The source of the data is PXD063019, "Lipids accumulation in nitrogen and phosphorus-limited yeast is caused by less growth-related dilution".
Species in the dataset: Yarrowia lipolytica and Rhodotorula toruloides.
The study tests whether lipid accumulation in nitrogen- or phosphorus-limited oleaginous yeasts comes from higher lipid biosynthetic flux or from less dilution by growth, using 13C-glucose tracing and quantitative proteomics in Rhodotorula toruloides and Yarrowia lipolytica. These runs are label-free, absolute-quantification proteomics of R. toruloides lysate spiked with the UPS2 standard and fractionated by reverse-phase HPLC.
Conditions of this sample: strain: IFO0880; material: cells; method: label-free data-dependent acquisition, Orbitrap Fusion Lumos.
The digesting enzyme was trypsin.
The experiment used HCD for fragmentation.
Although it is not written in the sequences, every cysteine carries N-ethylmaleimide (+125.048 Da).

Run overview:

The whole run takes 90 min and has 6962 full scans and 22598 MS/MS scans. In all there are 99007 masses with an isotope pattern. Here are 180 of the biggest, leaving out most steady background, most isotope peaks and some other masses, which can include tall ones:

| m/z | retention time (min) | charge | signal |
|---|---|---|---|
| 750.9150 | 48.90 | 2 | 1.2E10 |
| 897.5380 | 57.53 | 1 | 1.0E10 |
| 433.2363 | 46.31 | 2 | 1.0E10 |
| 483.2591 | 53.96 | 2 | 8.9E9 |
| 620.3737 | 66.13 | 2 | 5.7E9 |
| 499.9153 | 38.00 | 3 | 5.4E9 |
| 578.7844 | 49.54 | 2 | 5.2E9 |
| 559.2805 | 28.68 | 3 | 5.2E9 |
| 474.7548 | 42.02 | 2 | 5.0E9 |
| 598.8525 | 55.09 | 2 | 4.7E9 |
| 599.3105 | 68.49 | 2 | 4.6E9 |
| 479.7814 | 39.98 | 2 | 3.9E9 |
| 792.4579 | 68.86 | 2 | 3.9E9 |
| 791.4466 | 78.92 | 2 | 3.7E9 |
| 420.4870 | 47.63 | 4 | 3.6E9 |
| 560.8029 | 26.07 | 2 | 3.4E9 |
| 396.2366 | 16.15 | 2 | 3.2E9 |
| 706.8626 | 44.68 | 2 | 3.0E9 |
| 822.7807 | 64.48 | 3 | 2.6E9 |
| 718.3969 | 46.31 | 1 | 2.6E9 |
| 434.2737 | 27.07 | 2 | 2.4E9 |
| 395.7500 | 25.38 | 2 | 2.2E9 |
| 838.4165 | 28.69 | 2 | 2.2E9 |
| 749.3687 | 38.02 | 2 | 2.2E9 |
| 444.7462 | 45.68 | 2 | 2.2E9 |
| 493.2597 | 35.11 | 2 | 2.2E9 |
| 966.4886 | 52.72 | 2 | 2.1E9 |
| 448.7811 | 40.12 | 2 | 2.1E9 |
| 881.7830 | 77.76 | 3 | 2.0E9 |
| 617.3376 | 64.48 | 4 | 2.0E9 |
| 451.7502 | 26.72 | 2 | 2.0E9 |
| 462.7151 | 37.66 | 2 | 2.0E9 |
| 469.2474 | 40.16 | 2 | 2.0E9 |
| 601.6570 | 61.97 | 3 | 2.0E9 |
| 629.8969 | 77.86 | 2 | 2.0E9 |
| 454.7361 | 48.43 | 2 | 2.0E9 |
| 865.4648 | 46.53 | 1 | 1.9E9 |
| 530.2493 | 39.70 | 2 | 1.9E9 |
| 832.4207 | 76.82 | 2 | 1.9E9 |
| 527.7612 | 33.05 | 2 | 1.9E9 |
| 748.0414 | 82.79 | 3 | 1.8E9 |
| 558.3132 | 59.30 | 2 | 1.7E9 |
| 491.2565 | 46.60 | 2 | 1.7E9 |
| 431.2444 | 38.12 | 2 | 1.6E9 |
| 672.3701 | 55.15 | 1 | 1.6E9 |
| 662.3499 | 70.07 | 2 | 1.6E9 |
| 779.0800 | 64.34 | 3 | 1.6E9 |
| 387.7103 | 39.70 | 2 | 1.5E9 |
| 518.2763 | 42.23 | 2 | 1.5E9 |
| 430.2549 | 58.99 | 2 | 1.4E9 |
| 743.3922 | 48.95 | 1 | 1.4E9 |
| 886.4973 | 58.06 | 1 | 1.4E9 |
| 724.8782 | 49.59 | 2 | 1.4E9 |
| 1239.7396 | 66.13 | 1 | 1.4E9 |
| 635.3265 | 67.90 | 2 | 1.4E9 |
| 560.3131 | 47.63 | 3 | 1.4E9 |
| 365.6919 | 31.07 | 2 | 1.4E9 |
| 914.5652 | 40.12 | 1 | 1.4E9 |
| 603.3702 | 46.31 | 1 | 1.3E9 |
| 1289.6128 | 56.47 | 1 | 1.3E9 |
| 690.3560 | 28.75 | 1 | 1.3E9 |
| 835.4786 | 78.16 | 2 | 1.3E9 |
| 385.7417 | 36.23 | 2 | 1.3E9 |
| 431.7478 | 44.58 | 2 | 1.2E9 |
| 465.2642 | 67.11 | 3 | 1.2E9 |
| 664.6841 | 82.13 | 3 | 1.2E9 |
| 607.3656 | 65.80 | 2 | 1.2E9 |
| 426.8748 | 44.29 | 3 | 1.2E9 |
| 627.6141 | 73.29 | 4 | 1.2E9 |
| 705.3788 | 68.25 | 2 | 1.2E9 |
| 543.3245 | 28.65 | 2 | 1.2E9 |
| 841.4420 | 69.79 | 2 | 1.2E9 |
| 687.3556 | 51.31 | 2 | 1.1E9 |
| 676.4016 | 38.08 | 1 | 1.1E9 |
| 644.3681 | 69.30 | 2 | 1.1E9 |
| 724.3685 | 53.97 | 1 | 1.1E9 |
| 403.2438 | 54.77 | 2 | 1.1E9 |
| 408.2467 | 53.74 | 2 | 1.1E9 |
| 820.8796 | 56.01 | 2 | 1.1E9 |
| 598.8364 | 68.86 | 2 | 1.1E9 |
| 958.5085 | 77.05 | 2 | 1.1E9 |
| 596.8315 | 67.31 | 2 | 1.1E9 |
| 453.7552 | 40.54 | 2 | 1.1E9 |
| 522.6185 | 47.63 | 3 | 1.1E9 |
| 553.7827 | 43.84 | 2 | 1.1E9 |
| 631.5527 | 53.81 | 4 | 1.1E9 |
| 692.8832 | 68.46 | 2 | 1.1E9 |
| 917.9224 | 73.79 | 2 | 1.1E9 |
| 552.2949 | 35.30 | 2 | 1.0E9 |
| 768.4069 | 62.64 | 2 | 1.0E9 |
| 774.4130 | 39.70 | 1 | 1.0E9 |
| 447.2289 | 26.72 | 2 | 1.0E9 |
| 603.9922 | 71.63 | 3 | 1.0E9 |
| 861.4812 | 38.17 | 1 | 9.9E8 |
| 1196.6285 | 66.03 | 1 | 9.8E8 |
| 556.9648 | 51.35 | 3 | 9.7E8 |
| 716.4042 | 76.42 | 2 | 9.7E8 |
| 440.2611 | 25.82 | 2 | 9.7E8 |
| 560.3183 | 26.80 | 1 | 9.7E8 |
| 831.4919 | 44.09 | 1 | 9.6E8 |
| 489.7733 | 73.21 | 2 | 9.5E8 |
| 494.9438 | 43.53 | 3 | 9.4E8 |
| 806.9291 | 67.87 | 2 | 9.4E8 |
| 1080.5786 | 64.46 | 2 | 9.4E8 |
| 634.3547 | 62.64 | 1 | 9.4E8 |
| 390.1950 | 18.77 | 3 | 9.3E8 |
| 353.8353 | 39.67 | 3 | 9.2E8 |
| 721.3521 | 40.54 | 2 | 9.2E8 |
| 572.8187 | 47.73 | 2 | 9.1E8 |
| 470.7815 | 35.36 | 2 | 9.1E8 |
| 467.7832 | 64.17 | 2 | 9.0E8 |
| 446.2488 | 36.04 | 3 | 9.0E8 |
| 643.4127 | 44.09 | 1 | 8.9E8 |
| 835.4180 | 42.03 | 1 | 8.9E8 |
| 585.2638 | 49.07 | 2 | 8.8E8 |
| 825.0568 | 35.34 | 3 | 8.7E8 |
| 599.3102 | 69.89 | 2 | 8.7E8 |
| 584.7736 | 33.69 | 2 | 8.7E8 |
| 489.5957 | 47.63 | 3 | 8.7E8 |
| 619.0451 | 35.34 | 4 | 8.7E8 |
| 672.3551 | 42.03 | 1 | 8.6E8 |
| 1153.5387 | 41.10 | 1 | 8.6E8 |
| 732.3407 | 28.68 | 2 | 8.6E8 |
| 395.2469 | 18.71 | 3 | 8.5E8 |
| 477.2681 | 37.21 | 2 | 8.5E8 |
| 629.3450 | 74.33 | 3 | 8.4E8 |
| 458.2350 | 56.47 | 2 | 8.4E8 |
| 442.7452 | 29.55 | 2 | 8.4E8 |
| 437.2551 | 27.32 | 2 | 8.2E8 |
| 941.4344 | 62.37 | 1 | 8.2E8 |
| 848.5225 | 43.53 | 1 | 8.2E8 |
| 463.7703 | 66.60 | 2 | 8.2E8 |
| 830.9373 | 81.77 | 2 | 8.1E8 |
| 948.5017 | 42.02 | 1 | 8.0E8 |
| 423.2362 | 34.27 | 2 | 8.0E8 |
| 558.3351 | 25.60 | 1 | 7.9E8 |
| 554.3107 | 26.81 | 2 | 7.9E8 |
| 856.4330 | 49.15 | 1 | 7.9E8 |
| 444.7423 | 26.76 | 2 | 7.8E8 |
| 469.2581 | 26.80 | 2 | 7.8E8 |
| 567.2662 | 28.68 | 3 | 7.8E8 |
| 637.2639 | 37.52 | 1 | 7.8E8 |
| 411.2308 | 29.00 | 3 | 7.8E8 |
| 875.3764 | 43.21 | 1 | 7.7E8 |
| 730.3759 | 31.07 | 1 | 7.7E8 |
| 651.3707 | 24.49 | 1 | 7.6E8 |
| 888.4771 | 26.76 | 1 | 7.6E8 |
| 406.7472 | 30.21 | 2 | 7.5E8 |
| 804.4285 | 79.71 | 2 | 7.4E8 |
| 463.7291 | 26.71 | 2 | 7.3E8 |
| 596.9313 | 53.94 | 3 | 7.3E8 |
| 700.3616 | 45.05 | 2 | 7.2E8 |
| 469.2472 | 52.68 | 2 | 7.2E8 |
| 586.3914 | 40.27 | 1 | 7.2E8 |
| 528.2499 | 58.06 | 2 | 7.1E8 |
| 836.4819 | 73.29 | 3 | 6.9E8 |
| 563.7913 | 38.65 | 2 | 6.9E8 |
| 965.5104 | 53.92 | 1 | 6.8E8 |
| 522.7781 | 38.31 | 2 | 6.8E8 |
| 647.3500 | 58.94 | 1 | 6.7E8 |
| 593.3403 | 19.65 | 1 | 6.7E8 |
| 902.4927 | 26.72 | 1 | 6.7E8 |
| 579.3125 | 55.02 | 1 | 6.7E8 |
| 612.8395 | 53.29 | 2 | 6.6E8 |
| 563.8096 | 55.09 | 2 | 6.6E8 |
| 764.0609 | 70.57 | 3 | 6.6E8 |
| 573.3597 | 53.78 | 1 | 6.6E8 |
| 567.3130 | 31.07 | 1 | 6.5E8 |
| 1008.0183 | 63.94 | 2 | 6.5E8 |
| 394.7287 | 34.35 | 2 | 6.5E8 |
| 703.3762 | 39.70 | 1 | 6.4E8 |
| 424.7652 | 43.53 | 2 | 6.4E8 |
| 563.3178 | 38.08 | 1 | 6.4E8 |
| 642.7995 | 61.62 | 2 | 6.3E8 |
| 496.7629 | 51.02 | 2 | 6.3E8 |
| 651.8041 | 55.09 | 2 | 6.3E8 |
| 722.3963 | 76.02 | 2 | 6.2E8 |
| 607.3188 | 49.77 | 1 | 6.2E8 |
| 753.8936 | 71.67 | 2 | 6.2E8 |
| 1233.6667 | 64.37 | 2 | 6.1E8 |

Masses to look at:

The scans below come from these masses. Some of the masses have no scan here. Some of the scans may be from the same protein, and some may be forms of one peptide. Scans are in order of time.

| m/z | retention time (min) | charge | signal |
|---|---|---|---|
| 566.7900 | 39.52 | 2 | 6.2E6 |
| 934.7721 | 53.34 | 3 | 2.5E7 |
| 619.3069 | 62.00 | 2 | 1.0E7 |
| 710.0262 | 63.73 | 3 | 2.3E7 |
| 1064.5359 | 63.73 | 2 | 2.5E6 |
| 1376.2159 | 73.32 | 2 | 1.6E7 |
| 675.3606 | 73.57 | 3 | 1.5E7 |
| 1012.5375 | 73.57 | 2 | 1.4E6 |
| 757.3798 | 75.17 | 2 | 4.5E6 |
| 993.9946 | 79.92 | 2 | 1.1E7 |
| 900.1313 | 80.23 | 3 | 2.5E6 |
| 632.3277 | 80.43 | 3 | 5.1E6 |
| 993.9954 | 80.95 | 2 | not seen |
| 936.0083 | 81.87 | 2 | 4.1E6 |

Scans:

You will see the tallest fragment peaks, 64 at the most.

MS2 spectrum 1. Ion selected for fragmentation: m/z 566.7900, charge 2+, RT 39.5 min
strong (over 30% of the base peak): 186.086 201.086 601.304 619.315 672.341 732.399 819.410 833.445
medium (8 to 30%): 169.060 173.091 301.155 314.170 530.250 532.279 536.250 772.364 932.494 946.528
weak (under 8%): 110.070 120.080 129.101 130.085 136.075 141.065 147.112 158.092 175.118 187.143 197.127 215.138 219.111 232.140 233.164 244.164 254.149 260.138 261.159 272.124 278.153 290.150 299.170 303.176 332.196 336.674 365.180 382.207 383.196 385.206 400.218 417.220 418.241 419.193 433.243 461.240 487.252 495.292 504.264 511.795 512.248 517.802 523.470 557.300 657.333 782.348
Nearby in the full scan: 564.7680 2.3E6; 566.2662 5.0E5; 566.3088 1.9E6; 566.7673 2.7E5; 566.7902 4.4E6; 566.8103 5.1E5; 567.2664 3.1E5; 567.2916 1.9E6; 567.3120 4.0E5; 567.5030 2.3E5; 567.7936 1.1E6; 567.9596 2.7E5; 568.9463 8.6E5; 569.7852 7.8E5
Top candidate: AELFAPSGGQR, probability 99%
Protein: Proteophosphoglycan ppg4 (AAT19DRAFT_15538, A0A2T0A7H0)
Marked peaks: [(175.12, "y1"), (303.18, "y2"), (417.22, "y4"), (601.30, "y6"), (301.16, "y6++"), (672.34, "y7"), (336.67, "y7++"), (819.41, "y8"), (932.49, "y9"), (201.09, "b2"), (314.17, "b3"), (461.24, "b4"), (532.28, "b5"), (158.09, "y1-NH3"), (173.09, "a2"), (433.24, "a4"), (219.11, "int FA"), (233.16, "int LF-CO"), (261.16, "int LF"), (332.20, "int LFA"), (120.08, "Imm-F")]
Likely interfering peptide: ANITISNSVGR [z=2] - b2 186.09, y2 232.14, b3 299.17, b4 400.22, y4 418.24, y6 619.32, y7 732.40, y8 833.45, y9 946.53

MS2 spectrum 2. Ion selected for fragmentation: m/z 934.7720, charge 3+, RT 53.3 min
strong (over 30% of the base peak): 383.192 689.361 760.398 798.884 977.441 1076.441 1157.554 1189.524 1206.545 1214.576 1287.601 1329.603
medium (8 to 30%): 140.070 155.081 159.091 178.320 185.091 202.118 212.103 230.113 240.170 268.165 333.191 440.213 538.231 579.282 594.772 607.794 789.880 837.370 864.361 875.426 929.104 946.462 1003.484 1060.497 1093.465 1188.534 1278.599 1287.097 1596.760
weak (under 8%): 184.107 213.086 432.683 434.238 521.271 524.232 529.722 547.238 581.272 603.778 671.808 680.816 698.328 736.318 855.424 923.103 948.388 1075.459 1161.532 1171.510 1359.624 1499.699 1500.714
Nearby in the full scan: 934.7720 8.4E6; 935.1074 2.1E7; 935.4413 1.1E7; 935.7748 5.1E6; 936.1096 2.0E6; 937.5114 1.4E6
Top candidate: QTPSNAHDNQLPGIDGPGGADAPASTWK, probability 99%
Protein: DNA-directed RNA polymerase subunit beta (Rt10032_c15g5549, A0A511KMB6)
Marked peaks: [(333.19, "y2"), (434.24, "y3"), (521.27, "y4"), (689.36, "y6"), (760.40, "y7"), (875.43, "y8"), (946.46, "y9"), (1003.48, "y10"), (1060.50, "y11"), (1157.55, "y12"), (579.28, "y12++"), (1214.58, "y13"), (607.79, "y13++"), (1329.60, "y14"), (1499.70, "y16"), (1596.76, "y17"), (798.88, "y17++"), (855.42, "y18++"), (1287.10, "y26++"), (230.11, "b2"), (1093.47, "b10"), (547.24, "b10++"), (1206.55, "b11"), (603.78, "b11++"), (680.82, "b13++"), (789.88, "y17-H2O++"), (1278.60, "y26-NH3++"), (212.10, "b2-H2O"), (213.09, "b2-NH3"), (581.27, "b6-H2O"), (948.39, "b9-NH3"), (1075.46, "b10-H2O"), (1076.44, "b10-NH3"), (538.23, "b10-H2O++"), (1188.53, "b11-H2O"), (1189.52, "b11-NH3"), (594.77, "b11-H2O++"), (671.81, "b13-H2O++"), (202.12, "a2"), (929.10, "parent-NH3+++"), (155.08, "int PG"), (185.09, "int PS"), (268.17, "int LPG"), (383.19, "int PGID"), (440.21, "int PGIDG"), (159.09, "Imm-W"), (1500.71, "y16 iso1")]

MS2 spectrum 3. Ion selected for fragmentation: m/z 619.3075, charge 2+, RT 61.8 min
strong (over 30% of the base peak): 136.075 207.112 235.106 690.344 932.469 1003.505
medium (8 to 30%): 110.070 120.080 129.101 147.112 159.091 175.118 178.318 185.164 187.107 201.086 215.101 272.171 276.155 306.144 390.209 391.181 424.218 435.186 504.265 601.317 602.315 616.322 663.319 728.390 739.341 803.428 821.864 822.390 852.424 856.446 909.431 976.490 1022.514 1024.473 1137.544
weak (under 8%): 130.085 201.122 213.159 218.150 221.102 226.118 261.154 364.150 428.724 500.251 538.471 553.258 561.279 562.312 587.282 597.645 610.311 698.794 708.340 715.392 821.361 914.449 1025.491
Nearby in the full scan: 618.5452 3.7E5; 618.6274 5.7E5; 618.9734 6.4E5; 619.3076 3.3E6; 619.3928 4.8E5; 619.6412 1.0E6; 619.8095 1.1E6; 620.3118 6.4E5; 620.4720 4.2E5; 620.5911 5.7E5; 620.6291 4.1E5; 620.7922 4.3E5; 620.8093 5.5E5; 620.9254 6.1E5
Top candidate: AYAEIWLDEK, probability 99%
Protein: assimilatory sulfite reductase (NADPH) (FGENESH: predicted gene_1.333, A0A0K3C730)
Marked peaks: [(147.11, "y1"), (276.16, "y2"), (391.18, "y3"), (504.27, "y4"), (690.34, "y5"), (803.43, "y6"), (932.47, "y7"), (1003.51, "y8"), (235.11, "b2"), (306.14, "b3"), (435.19, "b4"), (129.10, "y1-H2O"), (130.09, "y1-NH3"), (207.11, "a2"), (201.09, "int AE"), (364.15, "int YAE"), (500.25, "int AEIW"), (136.08, "Imm-Y"), (159.09, "Imm-W")]

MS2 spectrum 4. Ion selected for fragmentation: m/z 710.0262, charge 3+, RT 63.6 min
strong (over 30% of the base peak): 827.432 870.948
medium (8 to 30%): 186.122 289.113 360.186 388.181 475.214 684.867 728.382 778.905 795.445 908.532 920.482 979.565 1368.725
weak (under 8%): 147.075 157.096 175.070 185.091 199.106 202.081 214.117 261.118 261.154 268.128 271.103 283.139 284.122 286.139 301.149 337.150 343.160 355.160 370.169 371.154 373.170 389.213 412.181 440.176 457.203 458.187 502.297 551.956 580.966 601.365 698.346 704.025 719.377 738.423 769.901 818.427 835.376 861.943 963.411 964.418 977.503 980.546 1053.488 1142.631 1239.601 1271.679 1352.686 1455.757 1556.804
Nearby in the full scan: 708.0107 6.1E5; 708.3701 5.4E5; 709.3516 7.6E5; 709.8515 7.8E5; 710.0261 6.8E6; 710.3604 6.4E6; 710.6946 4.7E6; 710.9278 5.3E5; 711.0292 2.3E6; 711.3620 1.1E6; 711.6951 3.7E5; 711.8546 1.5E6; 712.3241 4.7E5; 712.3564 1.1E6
Top candidate: SSNVSPTSPEYALGHVLGANK, probability 99%
Protein: assimilatory sulfite reductase (NADPH) (FGENESH: predicted gene_1.333, A0A0K3C730)
Marked peaks: [(261.15, "y2"), (389.21, "y4"), (502.30, "y5"), (601.37, "y6"), (738.42, "y7"), (795.45, "y8"), (908.53, "y9"), (979.57, "y10"), (1142.63, "y11"), (1271.68, "y12"), (1368.73, "y13"), (684.87, "y13++"), (1455.76, "y14"), (728.38, "y14++"), (1556.80, "y15"), (778.91, "y15++"), (827.43, "y16++"), (870.95, "y17++"), (920.48, "y18++"), (977.50, "y19++"), (175.07, "b2"), (289.11, "b3"), (388.18, "b4"), (475.21, "b5"), (719.38, "y14-H2O++"), (769.90, "y15-H2O++"), (818.43, "y16-H2O++"), (861.94, "y17-H2O++"), (271.10, "b3-H2O"), (370.17, "b4-H2O"), (371.15, "b4-NH3"), (457.20, "b5-H2O"), (458.19, "b5-NH3"), (147.08, "a2"), (261.12, "a3"), (360.19, "a4"), (704.03, "parent-H2O+++"), (157.10, "int SP-CO"), (185.09, "int SP"), (186.12, "int NV-CO"), (199.11, "int PT"), (202.08, "int SN"), (214.12, "int NV"), (268.13, "int SPT-H2O"), (283.14, "int SNV-H2O"), (286.14, "int SPT"), (301.15, "int SNV"), (373.17, "int SPTS")]

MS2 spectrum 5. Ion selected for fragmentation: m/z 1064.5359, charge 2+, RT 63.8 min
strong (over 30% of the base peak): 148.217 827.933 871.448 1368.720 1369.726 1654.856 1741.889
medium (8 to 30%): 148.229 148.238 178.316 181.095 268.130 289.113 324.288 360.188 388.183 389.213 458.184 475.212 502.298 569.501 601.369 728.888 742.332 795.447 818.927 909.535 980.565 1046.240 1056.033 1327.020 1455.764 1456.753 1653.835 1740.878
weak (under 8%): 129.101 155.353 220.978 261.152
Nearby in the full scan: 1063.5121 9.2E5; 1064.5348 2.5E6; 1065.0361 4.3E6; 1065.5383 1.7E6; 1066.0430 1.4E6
Same neutral mass as scan 4, at another charge and at about the same time. Shared peaks include scan 4's b5, y2, y4, y5, y6, y8, y13 and y14.
Top candidate: SSNVSPTSPEYALGHVLGANK, probability 99%
Protein: assimilatory sulfite reductase (NADPH) (FGENESH: predicted gene_1.333, A0A0K3C730)
Marked peaks: [(261.15, "y2"), (389.21, "y4"), (502.30, "y5"), (601.37, "y6"), (795.45, "y8"), (1368.72, "y13"), (1455.76, "y14"), (1653.84, "y16"), (1740.88, "y17"), (289.11, "b3"), (388.18, "b4"), (475.21, "b5"), (129.10, "y1-H2O"), (818.93, "y16-NH3++"), (458.18, "b5-NH3"), (742.33, "b8-H2O"), (360.19, "a4"), (1056.03, "parent-NH3++")]

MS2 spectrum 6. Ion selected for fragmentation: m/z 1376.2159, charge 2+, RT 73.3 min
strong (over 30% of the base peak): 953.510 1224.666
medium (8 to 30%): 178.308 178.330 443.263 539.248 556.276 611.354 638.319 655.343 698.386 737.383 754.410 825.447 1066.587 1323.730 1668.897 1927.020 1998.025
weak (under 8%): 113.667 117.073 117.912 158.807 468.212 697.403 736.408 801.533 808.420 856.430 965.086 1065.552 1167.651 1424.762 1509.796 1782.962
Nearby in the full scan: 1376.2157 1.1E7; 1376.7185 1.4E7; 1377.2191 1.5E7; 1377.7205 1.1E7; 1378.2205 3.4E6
Top candidate: QIQDAVVAGSNPFTVGTIPSASPAPAQK, probability 99%
Protein: assimilatory sulfite reductase (NADPH) (FGENESH: predicted gene_1.333, A0A0K3C730)
Marked peaks: [(443.26, "y4"), (611.35, "y6"), (698.39, "y7"), (953.51, "y10"), (1066.59, "y11"), (1167.65, "y12"), (1224.67, "y13"), (1323.73, "y14"), (1424.76, "y15"), (1668.90, "y17"), (1782.96, "y18"), (1927.02, "y20"), (1998.03, "y21"), (556.28, "b5"), (655.34, "b6"), (754.41, "b7"), (825.45, "b8"), (468.21, "b4-NH3"), (539.25, "b5-NH3"), (638.32, "b6-NH3"), (736.41, "b7-H2O"), (737.38, "b7-NH3"), (808.42, "b8-NH3"), (1065.55, "b11-H2O"), (1509.80, "b15-H2O")]

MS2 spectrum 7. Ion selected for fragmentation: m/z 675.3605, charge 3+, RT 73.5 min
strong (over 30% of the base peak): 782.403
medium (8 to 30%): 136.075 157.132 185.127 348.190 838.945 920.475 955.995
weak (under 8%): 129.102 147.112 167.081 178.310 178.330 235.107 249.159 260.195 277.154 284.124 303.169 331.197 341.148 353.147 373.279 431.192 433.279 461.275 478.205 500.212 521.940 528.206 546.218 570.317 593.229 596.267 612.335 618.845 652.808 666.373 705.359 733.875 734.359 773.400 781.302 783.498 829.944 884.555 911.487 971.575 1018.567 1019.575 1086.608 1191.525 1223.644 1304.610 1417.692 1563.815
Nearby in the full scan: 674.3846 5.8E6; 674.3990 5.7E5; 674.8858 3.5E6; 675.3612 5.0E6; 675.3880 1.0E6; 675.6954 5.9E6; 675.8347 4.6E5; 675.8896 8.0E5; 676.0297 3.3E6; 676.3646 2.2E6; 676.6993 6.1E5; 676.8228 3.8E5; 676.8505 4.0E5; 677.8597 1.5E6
Top candidate: LAYLPGGEHDSTPALELLK, probability 99%
Protein: assimilatory sulfite reductase (NADPH) (FGENESH: predicted gene_1.333, A0A0K3C730)
Marked peaks: [(147.11, "y1"), (260.20, "y2"), (373.28, "y3"), (783.50, "y7"), (884.56, "y8"), (971.58, "y9"), (1086.61, "y10"), (1223.64, "y11"), (612.34, "y11++"), (705.36, "y13++"), (733.88, "y14++"), (1563.82, "y15"), (782.40, "y15++"), (838.95, "y16++"), (920.48, "y17++"), (956.00, "y18++"), (185.13, "b2"), (348.19, "b3"), (461.28, "b4"), (129.10, "y1-H2O"), (773.40, "y15-H2O++"), (829.94, "y16-H2O++"), (157.13, "a2"), (433.28, "a4"), (235.11, "int AY"), (249.16, "int YL-CO"), (277.15, "int YL"), (341.15, "int PGGE"), (478.21, "int PGGEH"), (593.23, "int PGGEHD"), (136.08, "Imm-Y")]

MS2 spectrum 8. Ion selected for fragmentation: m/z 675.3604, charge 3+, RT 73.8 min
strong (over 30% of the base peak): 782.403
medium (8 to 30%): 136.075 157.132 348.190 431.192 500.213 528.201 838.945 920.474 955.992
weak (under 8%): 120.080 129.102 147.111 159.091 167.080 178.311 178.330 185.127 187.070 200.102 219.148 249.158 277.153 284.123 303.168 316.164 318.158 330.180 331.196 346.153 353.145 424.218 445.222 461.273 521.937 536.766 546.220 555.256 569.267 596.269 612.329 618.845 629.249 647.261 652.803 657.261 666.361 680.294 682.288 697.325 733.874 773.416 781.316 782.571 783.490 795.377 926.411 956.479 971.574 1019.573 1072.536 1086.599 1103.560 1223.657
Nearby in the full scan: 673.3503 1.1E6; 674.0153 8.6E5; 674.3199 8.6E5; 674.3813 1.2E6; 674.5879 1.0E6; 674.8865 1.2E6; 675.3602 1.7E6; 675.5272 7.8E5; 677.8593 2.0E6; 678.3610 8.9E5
The same precursor as scan 7 and at about the same time. Recurring here: that scan's y10, y11, y11++, y14++, y15++, y16++, y17++ and y18++.
Top candidate: LAYLPGGEHDSTPALELLK, probability 99%
Protein: assimilatory sulfite reductase (NADPH) (FGENESH: predicted gene_1.333, A0A0K3C730)
Marked peaks: [(147.11, "y1"), (783.49, "y7"), (971.57, "y9"), (1086.60, "y10"), (1223.66, "y11"), (612.33, "y11++"), (733.87, "y14++"), (782.40, "y15++"), (838.95, "y16++"), (920.47, "y17++"), (955.99, "y18++"), (185.13, "b2"), (348.19, "b3"), (461.27, "b4"), (129.10, "y1-H2O"), (330.18, "b3-H2O"), (157.13, "a2"), (187.07, "int GE"), (249.16, "int YL-CO"), (277.15, "int YL"), (136.08, "Imm-Y")]

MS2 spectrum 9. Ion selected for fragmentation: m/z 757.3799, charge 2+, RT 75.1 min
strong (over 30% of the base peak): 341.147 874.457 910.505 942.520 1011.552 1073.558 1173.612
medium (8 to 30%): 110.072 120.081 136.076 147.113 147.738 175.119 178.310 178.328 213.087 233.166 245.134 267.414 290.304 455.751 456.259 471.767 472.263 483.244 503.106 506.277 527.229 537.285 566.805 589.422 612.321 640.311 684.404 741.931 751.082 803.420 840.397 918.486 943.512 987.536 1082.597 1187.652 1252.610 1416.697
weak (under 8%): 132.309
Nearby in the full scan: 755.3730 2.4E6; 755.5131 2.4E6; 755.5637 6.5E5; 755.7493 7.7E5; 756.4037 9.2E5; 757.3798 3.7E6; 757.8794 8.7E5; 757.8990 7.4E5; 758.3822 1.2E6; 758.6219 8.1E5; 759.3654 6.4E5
Top candidate: PDQWLAIDEIADK, probability 99%
Protein: assimilatory sulfite reductase (NADPH) (FGENESH: predicted gene_1.333, A0A0K3C730)
Marked peaks: [(147.11, "y1"), (803.42, "y7"), (874.46, "y8"), (987.54, "y9"), (1173.61, "y10"), (1416.70, "y12"), (213.09, "b2"), (341.15, "b3"), (527.23, "b4"), (640.31, "b5"), (1252.61, "b11")]

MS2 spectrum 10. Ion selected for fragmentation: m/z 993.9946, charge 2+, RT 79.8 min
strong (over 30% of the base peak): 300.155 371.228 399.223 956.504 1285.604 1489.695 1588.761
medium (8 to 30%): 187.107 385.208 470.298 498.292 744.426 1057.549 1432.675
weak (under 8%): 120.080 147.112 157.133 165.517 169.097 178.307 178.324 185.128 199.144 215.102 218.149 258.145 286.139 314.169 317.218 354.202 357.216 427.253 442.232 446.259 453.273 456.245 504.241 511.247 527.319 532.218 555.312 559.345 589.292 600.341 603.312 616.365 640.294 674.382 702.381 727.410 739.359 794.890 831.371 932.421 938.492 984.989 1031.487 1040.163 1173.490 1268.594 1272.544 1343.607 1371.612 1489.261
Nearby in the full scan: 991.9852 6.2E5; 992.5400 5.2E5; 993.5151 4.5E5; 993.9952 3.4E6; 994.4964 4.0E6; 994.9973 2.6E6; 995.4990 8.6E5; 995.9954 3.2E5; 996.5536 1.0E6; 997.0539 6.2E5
Top candidate: LADVVGFCTPDQGLEVAK, probability 99%
Protein: assimilatory sulfite reductase (NADPH) (FGENESH: predicted gene_1.333, A0A0K3C730)
Marked peaks: [(147.11, "y1"), (218.15, "y2"), (317.22, "y3"), (446.26, "y4"), (559.35, "y5"), (616.37, "y6"), (744.43, "y7"), (956.50, "y9"), (1057.55, "y10"), (1285.60, "y11"), (1432.68, "y12"), (1489.70, "y13"), (1588.76, "y14"), (794.89, "y14++"), (185.13, "b2"), (300.16, "b3"), (399.22, "b4"), (498.29, "b5"), (555.31, "b6"), (702.38, "b7"), (1031.49, "b9"), (1371.61, "b12"), (938.49, "y9-H2O"), (157.13, "a2"), (371.23, "a4"), (470.30, "a5"), (527.32, "a6"), (674.38, "a7"), (984.99, "parent-H2O++"), (187.11, "int DV-CO"), (199.14, "int VV"), (215.10, "int DV"), (286.14, "int ADV"), (314.17, "int DVV"), (385.21, "int ADVV"), (511.25, "int PDQGL"), (532.22, "int VGFC"), (640.29, "int PDQGLE"), (120.08, "Imm-F")]

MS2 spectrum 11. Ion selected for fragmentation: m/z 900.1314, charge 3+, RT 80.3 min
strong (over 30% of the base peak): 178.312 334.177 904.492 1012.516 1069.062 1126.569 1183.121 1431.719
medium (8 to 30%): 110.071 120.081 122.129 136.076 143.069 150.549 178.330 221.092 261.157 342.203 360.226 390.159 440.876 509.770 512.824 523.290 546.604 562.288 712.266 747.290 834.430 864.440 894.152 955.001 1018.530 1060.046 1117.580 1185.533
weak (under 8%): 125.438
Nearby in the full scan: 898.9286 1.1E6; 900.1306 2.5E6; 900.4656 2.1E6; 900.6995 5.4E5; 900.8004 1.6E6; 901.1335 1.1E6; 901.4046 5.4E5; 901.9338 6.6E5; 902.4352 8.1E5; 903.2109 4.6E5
Top candidate: YGILDLDGLAHVGEQVNPGQVYVNK, probability 99%
Protein: DNA-directed RNA polymerase subunit beta (Rt10032_c15g5549, A0A511KMB6)
Marked peaks: [(261.16, "y2"), (360.23, "y3"), (523.29, "y4"), (904.49, "y8"), (1018.53, "y9"), (509.77, "y9++"), (1431.72, "y13"), (834.43, "y15++"), (955.00, "y18++"), (1012.52, "y19++"), (1069.06, "y20++"), (1126.57, "y21++"), (1183.12, "y22++"), (221.09, "b2"), (334.18, "b3"), (562.29, "b5"), (1060.05, "y20-H2O++"), (342.20, "int ILD"), (110.07, "Imm-H"), (136.08, "Imm-Y")]

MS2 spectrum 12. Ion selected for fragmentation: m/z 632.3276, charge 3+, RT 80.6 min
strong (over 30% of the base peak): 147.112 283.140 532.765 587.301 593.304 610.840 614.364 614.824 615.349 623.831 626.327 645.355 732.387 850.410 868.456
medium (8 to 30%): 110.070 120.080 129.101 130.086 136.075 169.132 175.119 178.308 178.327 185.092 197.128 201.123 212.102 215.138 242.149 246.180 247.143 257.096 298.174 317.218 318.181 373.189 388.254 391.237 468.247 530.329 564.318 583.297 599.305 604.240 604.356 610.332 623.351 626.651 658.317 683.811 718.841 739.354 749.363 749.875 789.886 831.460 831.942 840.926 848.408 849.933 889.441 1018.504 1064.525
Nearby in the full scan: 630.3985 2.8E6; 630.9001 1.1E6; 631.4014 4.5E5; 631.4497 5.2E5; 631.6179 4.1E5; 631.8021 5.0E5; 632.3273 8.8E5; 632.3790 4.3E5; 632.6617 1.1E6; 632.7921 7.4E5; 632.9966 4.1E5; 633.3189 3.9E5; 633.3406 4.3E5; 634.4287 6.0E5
Top candidate: VPSILSGSLGEVSDAAAAVK and an aluminium ion in place of three protons (+23.958 Da), position not fixed by the fragments, probability 90%
Protein: assimilatory sulfite reductase (NADPH) (FGENESH: predicted gene_1.333, A0A0K3C730)
Marked peaks: [(147.11, "y1"), (246.18, "y2"), (317.22, "y3"), (388.25, "y4"), (530.33, "y6"), (645.36, "y7"), (732.39, "y8"), (831.46, "y9"), (749.88, "y16++"), (849.93, "y18++"), (599.31, "y19+++"), (197.13, "b2"), (1064.53, "b11"), (129.10, "y1-H2O"), (130.09, "y1-NH3"), (840.93, "y18-H2O++"), (889.44, "y19-H2O++"), (169.13, "a2"), (626.33, "parent-H2O+++"), (626.65, "parent-NH3+++"), (242.15, "int AAV"), (298.17, "int PSI")]

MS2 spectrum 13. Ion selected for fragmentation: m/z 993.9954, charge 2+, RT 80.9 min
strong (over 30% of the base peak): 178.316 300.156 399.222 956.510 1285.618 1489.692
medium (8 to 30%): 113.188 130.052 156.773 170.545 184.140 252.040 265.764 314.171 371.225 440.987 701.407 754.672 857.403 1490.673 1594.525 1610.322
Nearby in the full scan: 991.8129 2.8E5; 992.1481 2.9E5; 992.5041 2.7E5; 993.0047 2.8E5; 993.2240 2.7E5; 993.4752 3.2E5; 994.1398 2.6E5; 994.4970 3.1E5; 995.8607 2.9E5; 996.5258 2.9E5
Same precursor as scan 10. Shared peaks include scan 10's b3, b4, y9, y11 and y13.
Top candidate: LADVVGFCTPDQGLEVAK, probability 90%
Protein: assimilatory sulfite reductase (NADPH) (FGENESH: predicted gene_1.333, A0A0K3C730)
Marked peaks: [(956.51, "y9"), (1285.62, "y11"), (1489.69, "y13"), (300.16, "b3"), (399.22, "b4"), (314.17, "int DVV")]

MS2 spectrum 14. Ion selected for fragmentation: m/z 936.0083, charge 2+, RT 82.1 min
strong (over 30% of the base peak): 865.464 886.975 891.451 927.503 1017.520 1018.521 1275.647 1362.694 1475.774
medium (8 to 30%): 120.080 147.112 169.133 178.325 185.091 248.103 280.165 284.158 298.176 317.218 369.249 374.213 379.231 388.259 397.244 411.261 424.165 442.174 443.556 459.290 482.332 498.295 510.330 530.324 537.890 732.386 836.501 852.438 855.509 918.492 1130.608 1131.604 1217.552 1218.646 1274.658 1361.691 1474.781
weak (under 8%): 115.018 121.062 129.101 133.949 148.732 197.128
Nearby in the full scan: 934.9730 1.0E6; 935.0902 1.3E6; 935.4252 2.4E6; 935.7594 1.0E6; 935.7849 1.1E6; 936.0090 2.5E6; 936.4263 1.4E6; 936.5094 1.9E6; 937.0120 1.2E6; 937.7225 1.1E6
Relative to scan 12, this peptide measures about 23.96 Da lighter. Shared peaks include that scan's b2, y1, y3, y4, y6 and y8.
Top candidate: VPSILSGSLGEVSDAAAAVK, probability 99%
Protein: assimilatory sulfite reductase (NADPH) (FGENESH: predicted gene_1.333, A0A0K3C730)
Marked peaks: [(147.11, "y1"), (317.22, "y3"), (388.26, "y4"), (459.29, "y5"), (530.32, "y6"), (732.39, "y8"), (1017.52, "y11"), (1130.61, "y12"), (1274.66, "y14"), (1361.69, "y15"), (1474.78, "y16"), (197.13, "b2"), (284.16, "b3"), (397.24, "b4"), (510.33, "b5"), (129.10, "y1-H2O"), (379.23, "b4-H2O"), (836.50, "b9-H2O"), (169.13, "a2"), (369.25, "a4"), (482.33, "a5"), (927.50, "parent-NH3++"), (280.17, "int PSI-H2O"), (298.18, "int PSI"), (411.26, "int PSIL"), (498.30, "int PSILS")]

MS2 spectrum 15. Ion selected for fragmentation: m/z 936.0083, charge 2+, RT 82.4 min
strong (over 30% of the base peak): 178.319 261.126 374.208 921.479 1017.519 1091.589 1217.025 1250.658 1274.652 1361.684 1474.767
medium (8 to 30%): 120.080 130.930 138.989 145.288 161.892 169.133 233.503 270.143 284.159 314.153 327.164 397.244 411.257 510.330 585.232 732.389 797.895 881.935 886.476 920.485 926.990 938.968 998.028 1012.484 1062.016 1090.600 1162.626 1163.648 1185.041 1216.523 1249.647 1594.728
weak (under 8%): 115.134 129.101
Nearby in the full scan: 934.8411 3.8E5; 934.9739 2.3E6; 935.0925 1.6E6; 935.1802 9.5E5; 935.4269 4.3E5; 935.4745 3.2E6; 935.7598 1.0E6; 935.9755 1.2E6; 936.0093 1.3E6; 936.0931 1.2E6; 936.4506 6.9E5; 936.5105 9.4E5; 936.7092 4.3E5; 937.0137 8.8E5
Same precursor as scan 14 and at about the same time. Recurring here: that scan's b3, b4, b5, y8, y11, y14, y15 and y16.
Top candidate: VPSILSGSLGEVSDAAAAVK, probability 90%
Protein: assimilatory sulfite reductase (NADPH) (FGENESH: predicted gene_1.333, A0A0K3C730)
Marked peaks: [(732.39, "y8"), (1017.52, "y11"), (1274.65, "y14"), (1361.68, "y15"), (1474.77, "y16"), (886.48, "y19++"), (284.16, "b3"), (397.24, "b4"), (510.33, "b5"), (129.10, "y1-H2O"), (169.13, "a2"), (926.99, "parent-H2O++"), (411.26, "int PSIL")]

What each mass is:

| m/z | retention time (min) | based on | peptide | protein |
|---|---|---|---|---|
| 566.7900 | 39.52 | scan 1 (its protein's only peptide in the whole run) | AELFAPSGGQR | Proteophosphoglycan ppg4 (A0A2T0A7H0) (rests on one peptide) |
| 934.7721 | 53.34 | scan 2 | QTPSNAHDNQLPGIDGPGGADAPASTWK | DNA-directed RNA polymerase subunit beta (A0A511KMB6) |
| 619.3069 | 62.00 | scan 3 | AYAEIWLDEK | assimilatory sulfite reductase (NADPH) (A0A0K3C730) |
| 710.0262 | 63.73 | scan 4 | SSNVSPTSPEYALGHVLGANK | assimilatory sulfite reductase (NADPH) (A0A0K3C730) |
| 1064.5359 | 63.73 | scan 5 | SSNVSPTSPEYALGHVLGANK | assimilatory sulfite reductase (NADPH) (A0A0K3C730) |
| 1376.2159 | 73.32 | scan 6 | QIQDAVVAGSNPFTVGTIPSASPAPAQK | assimilatory sulfite reductase (NADPH) (A0A0K3C730) |
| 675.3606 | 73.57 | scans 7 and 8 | LAYLPGGEHDSTPALELLK | assimilatory sulfite reductase (NADPH) (A0A0K3C730) |
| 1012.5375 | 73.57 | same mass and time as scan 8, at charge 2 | LAYLPGGEHDSTPALELLK | assimilatory sulfite reductase (NADPH) (A0A0K3C730) |
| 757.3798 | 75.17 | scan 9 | PDQWLAIDEIADK | assimilatory sulfite reductase (NADPH) (A0A0K3C730) |
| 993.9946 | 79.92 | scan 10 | LADVVGFCTPDQGLEVAK | assimilatory sulfite reductase (NADPH) (A0A0K3C730) |
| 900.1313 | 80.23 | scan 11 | YGILDLDGLAHVGEQVNPGQVYVNK | DNA-directed RNA polymerase subunit beta (A0A511KMB6) |
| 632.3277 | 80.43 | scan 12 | VPSILSGSLGEVSDAAAAVK with an aluminium ion in place of three protons (+23.958 Da) (unlocalised) | assimilatory sulfite reductase (NADPH) (A0A0K3C730) |
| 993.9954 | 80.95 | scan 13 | LADVVGFCTPDQGLEVAK | assimilatory sulfite reductase (NADPH) (A0A0K3C730) |
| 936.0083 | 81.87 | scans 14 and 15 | VPSILSGSLGEVSDAAAAVK | assimilatory sulfite reductase (NADPH) (A0A0K3C730) |

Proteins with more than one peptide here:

- Scans 2 and 11: 2 peptides of DNA-directed RNA polymerase subunit beta (Rt10032_c15g5549, A0A511KMB6). These scans cover residues 980-1032 of its 1312 residues.
- Scans 3, 4, 5, 6, 7, 8, 9, 10, 12, 13, 14 and 15: 7 peptides of assimilatory sulfite reductase (NADPH) (FGENESH: predicted gene_1.333, A0A0K3C730). These scans cover residues 474-521, 557-577, 731-749, 1088-1100, 1181-1190 and 1268-1285 of its 1573 residues.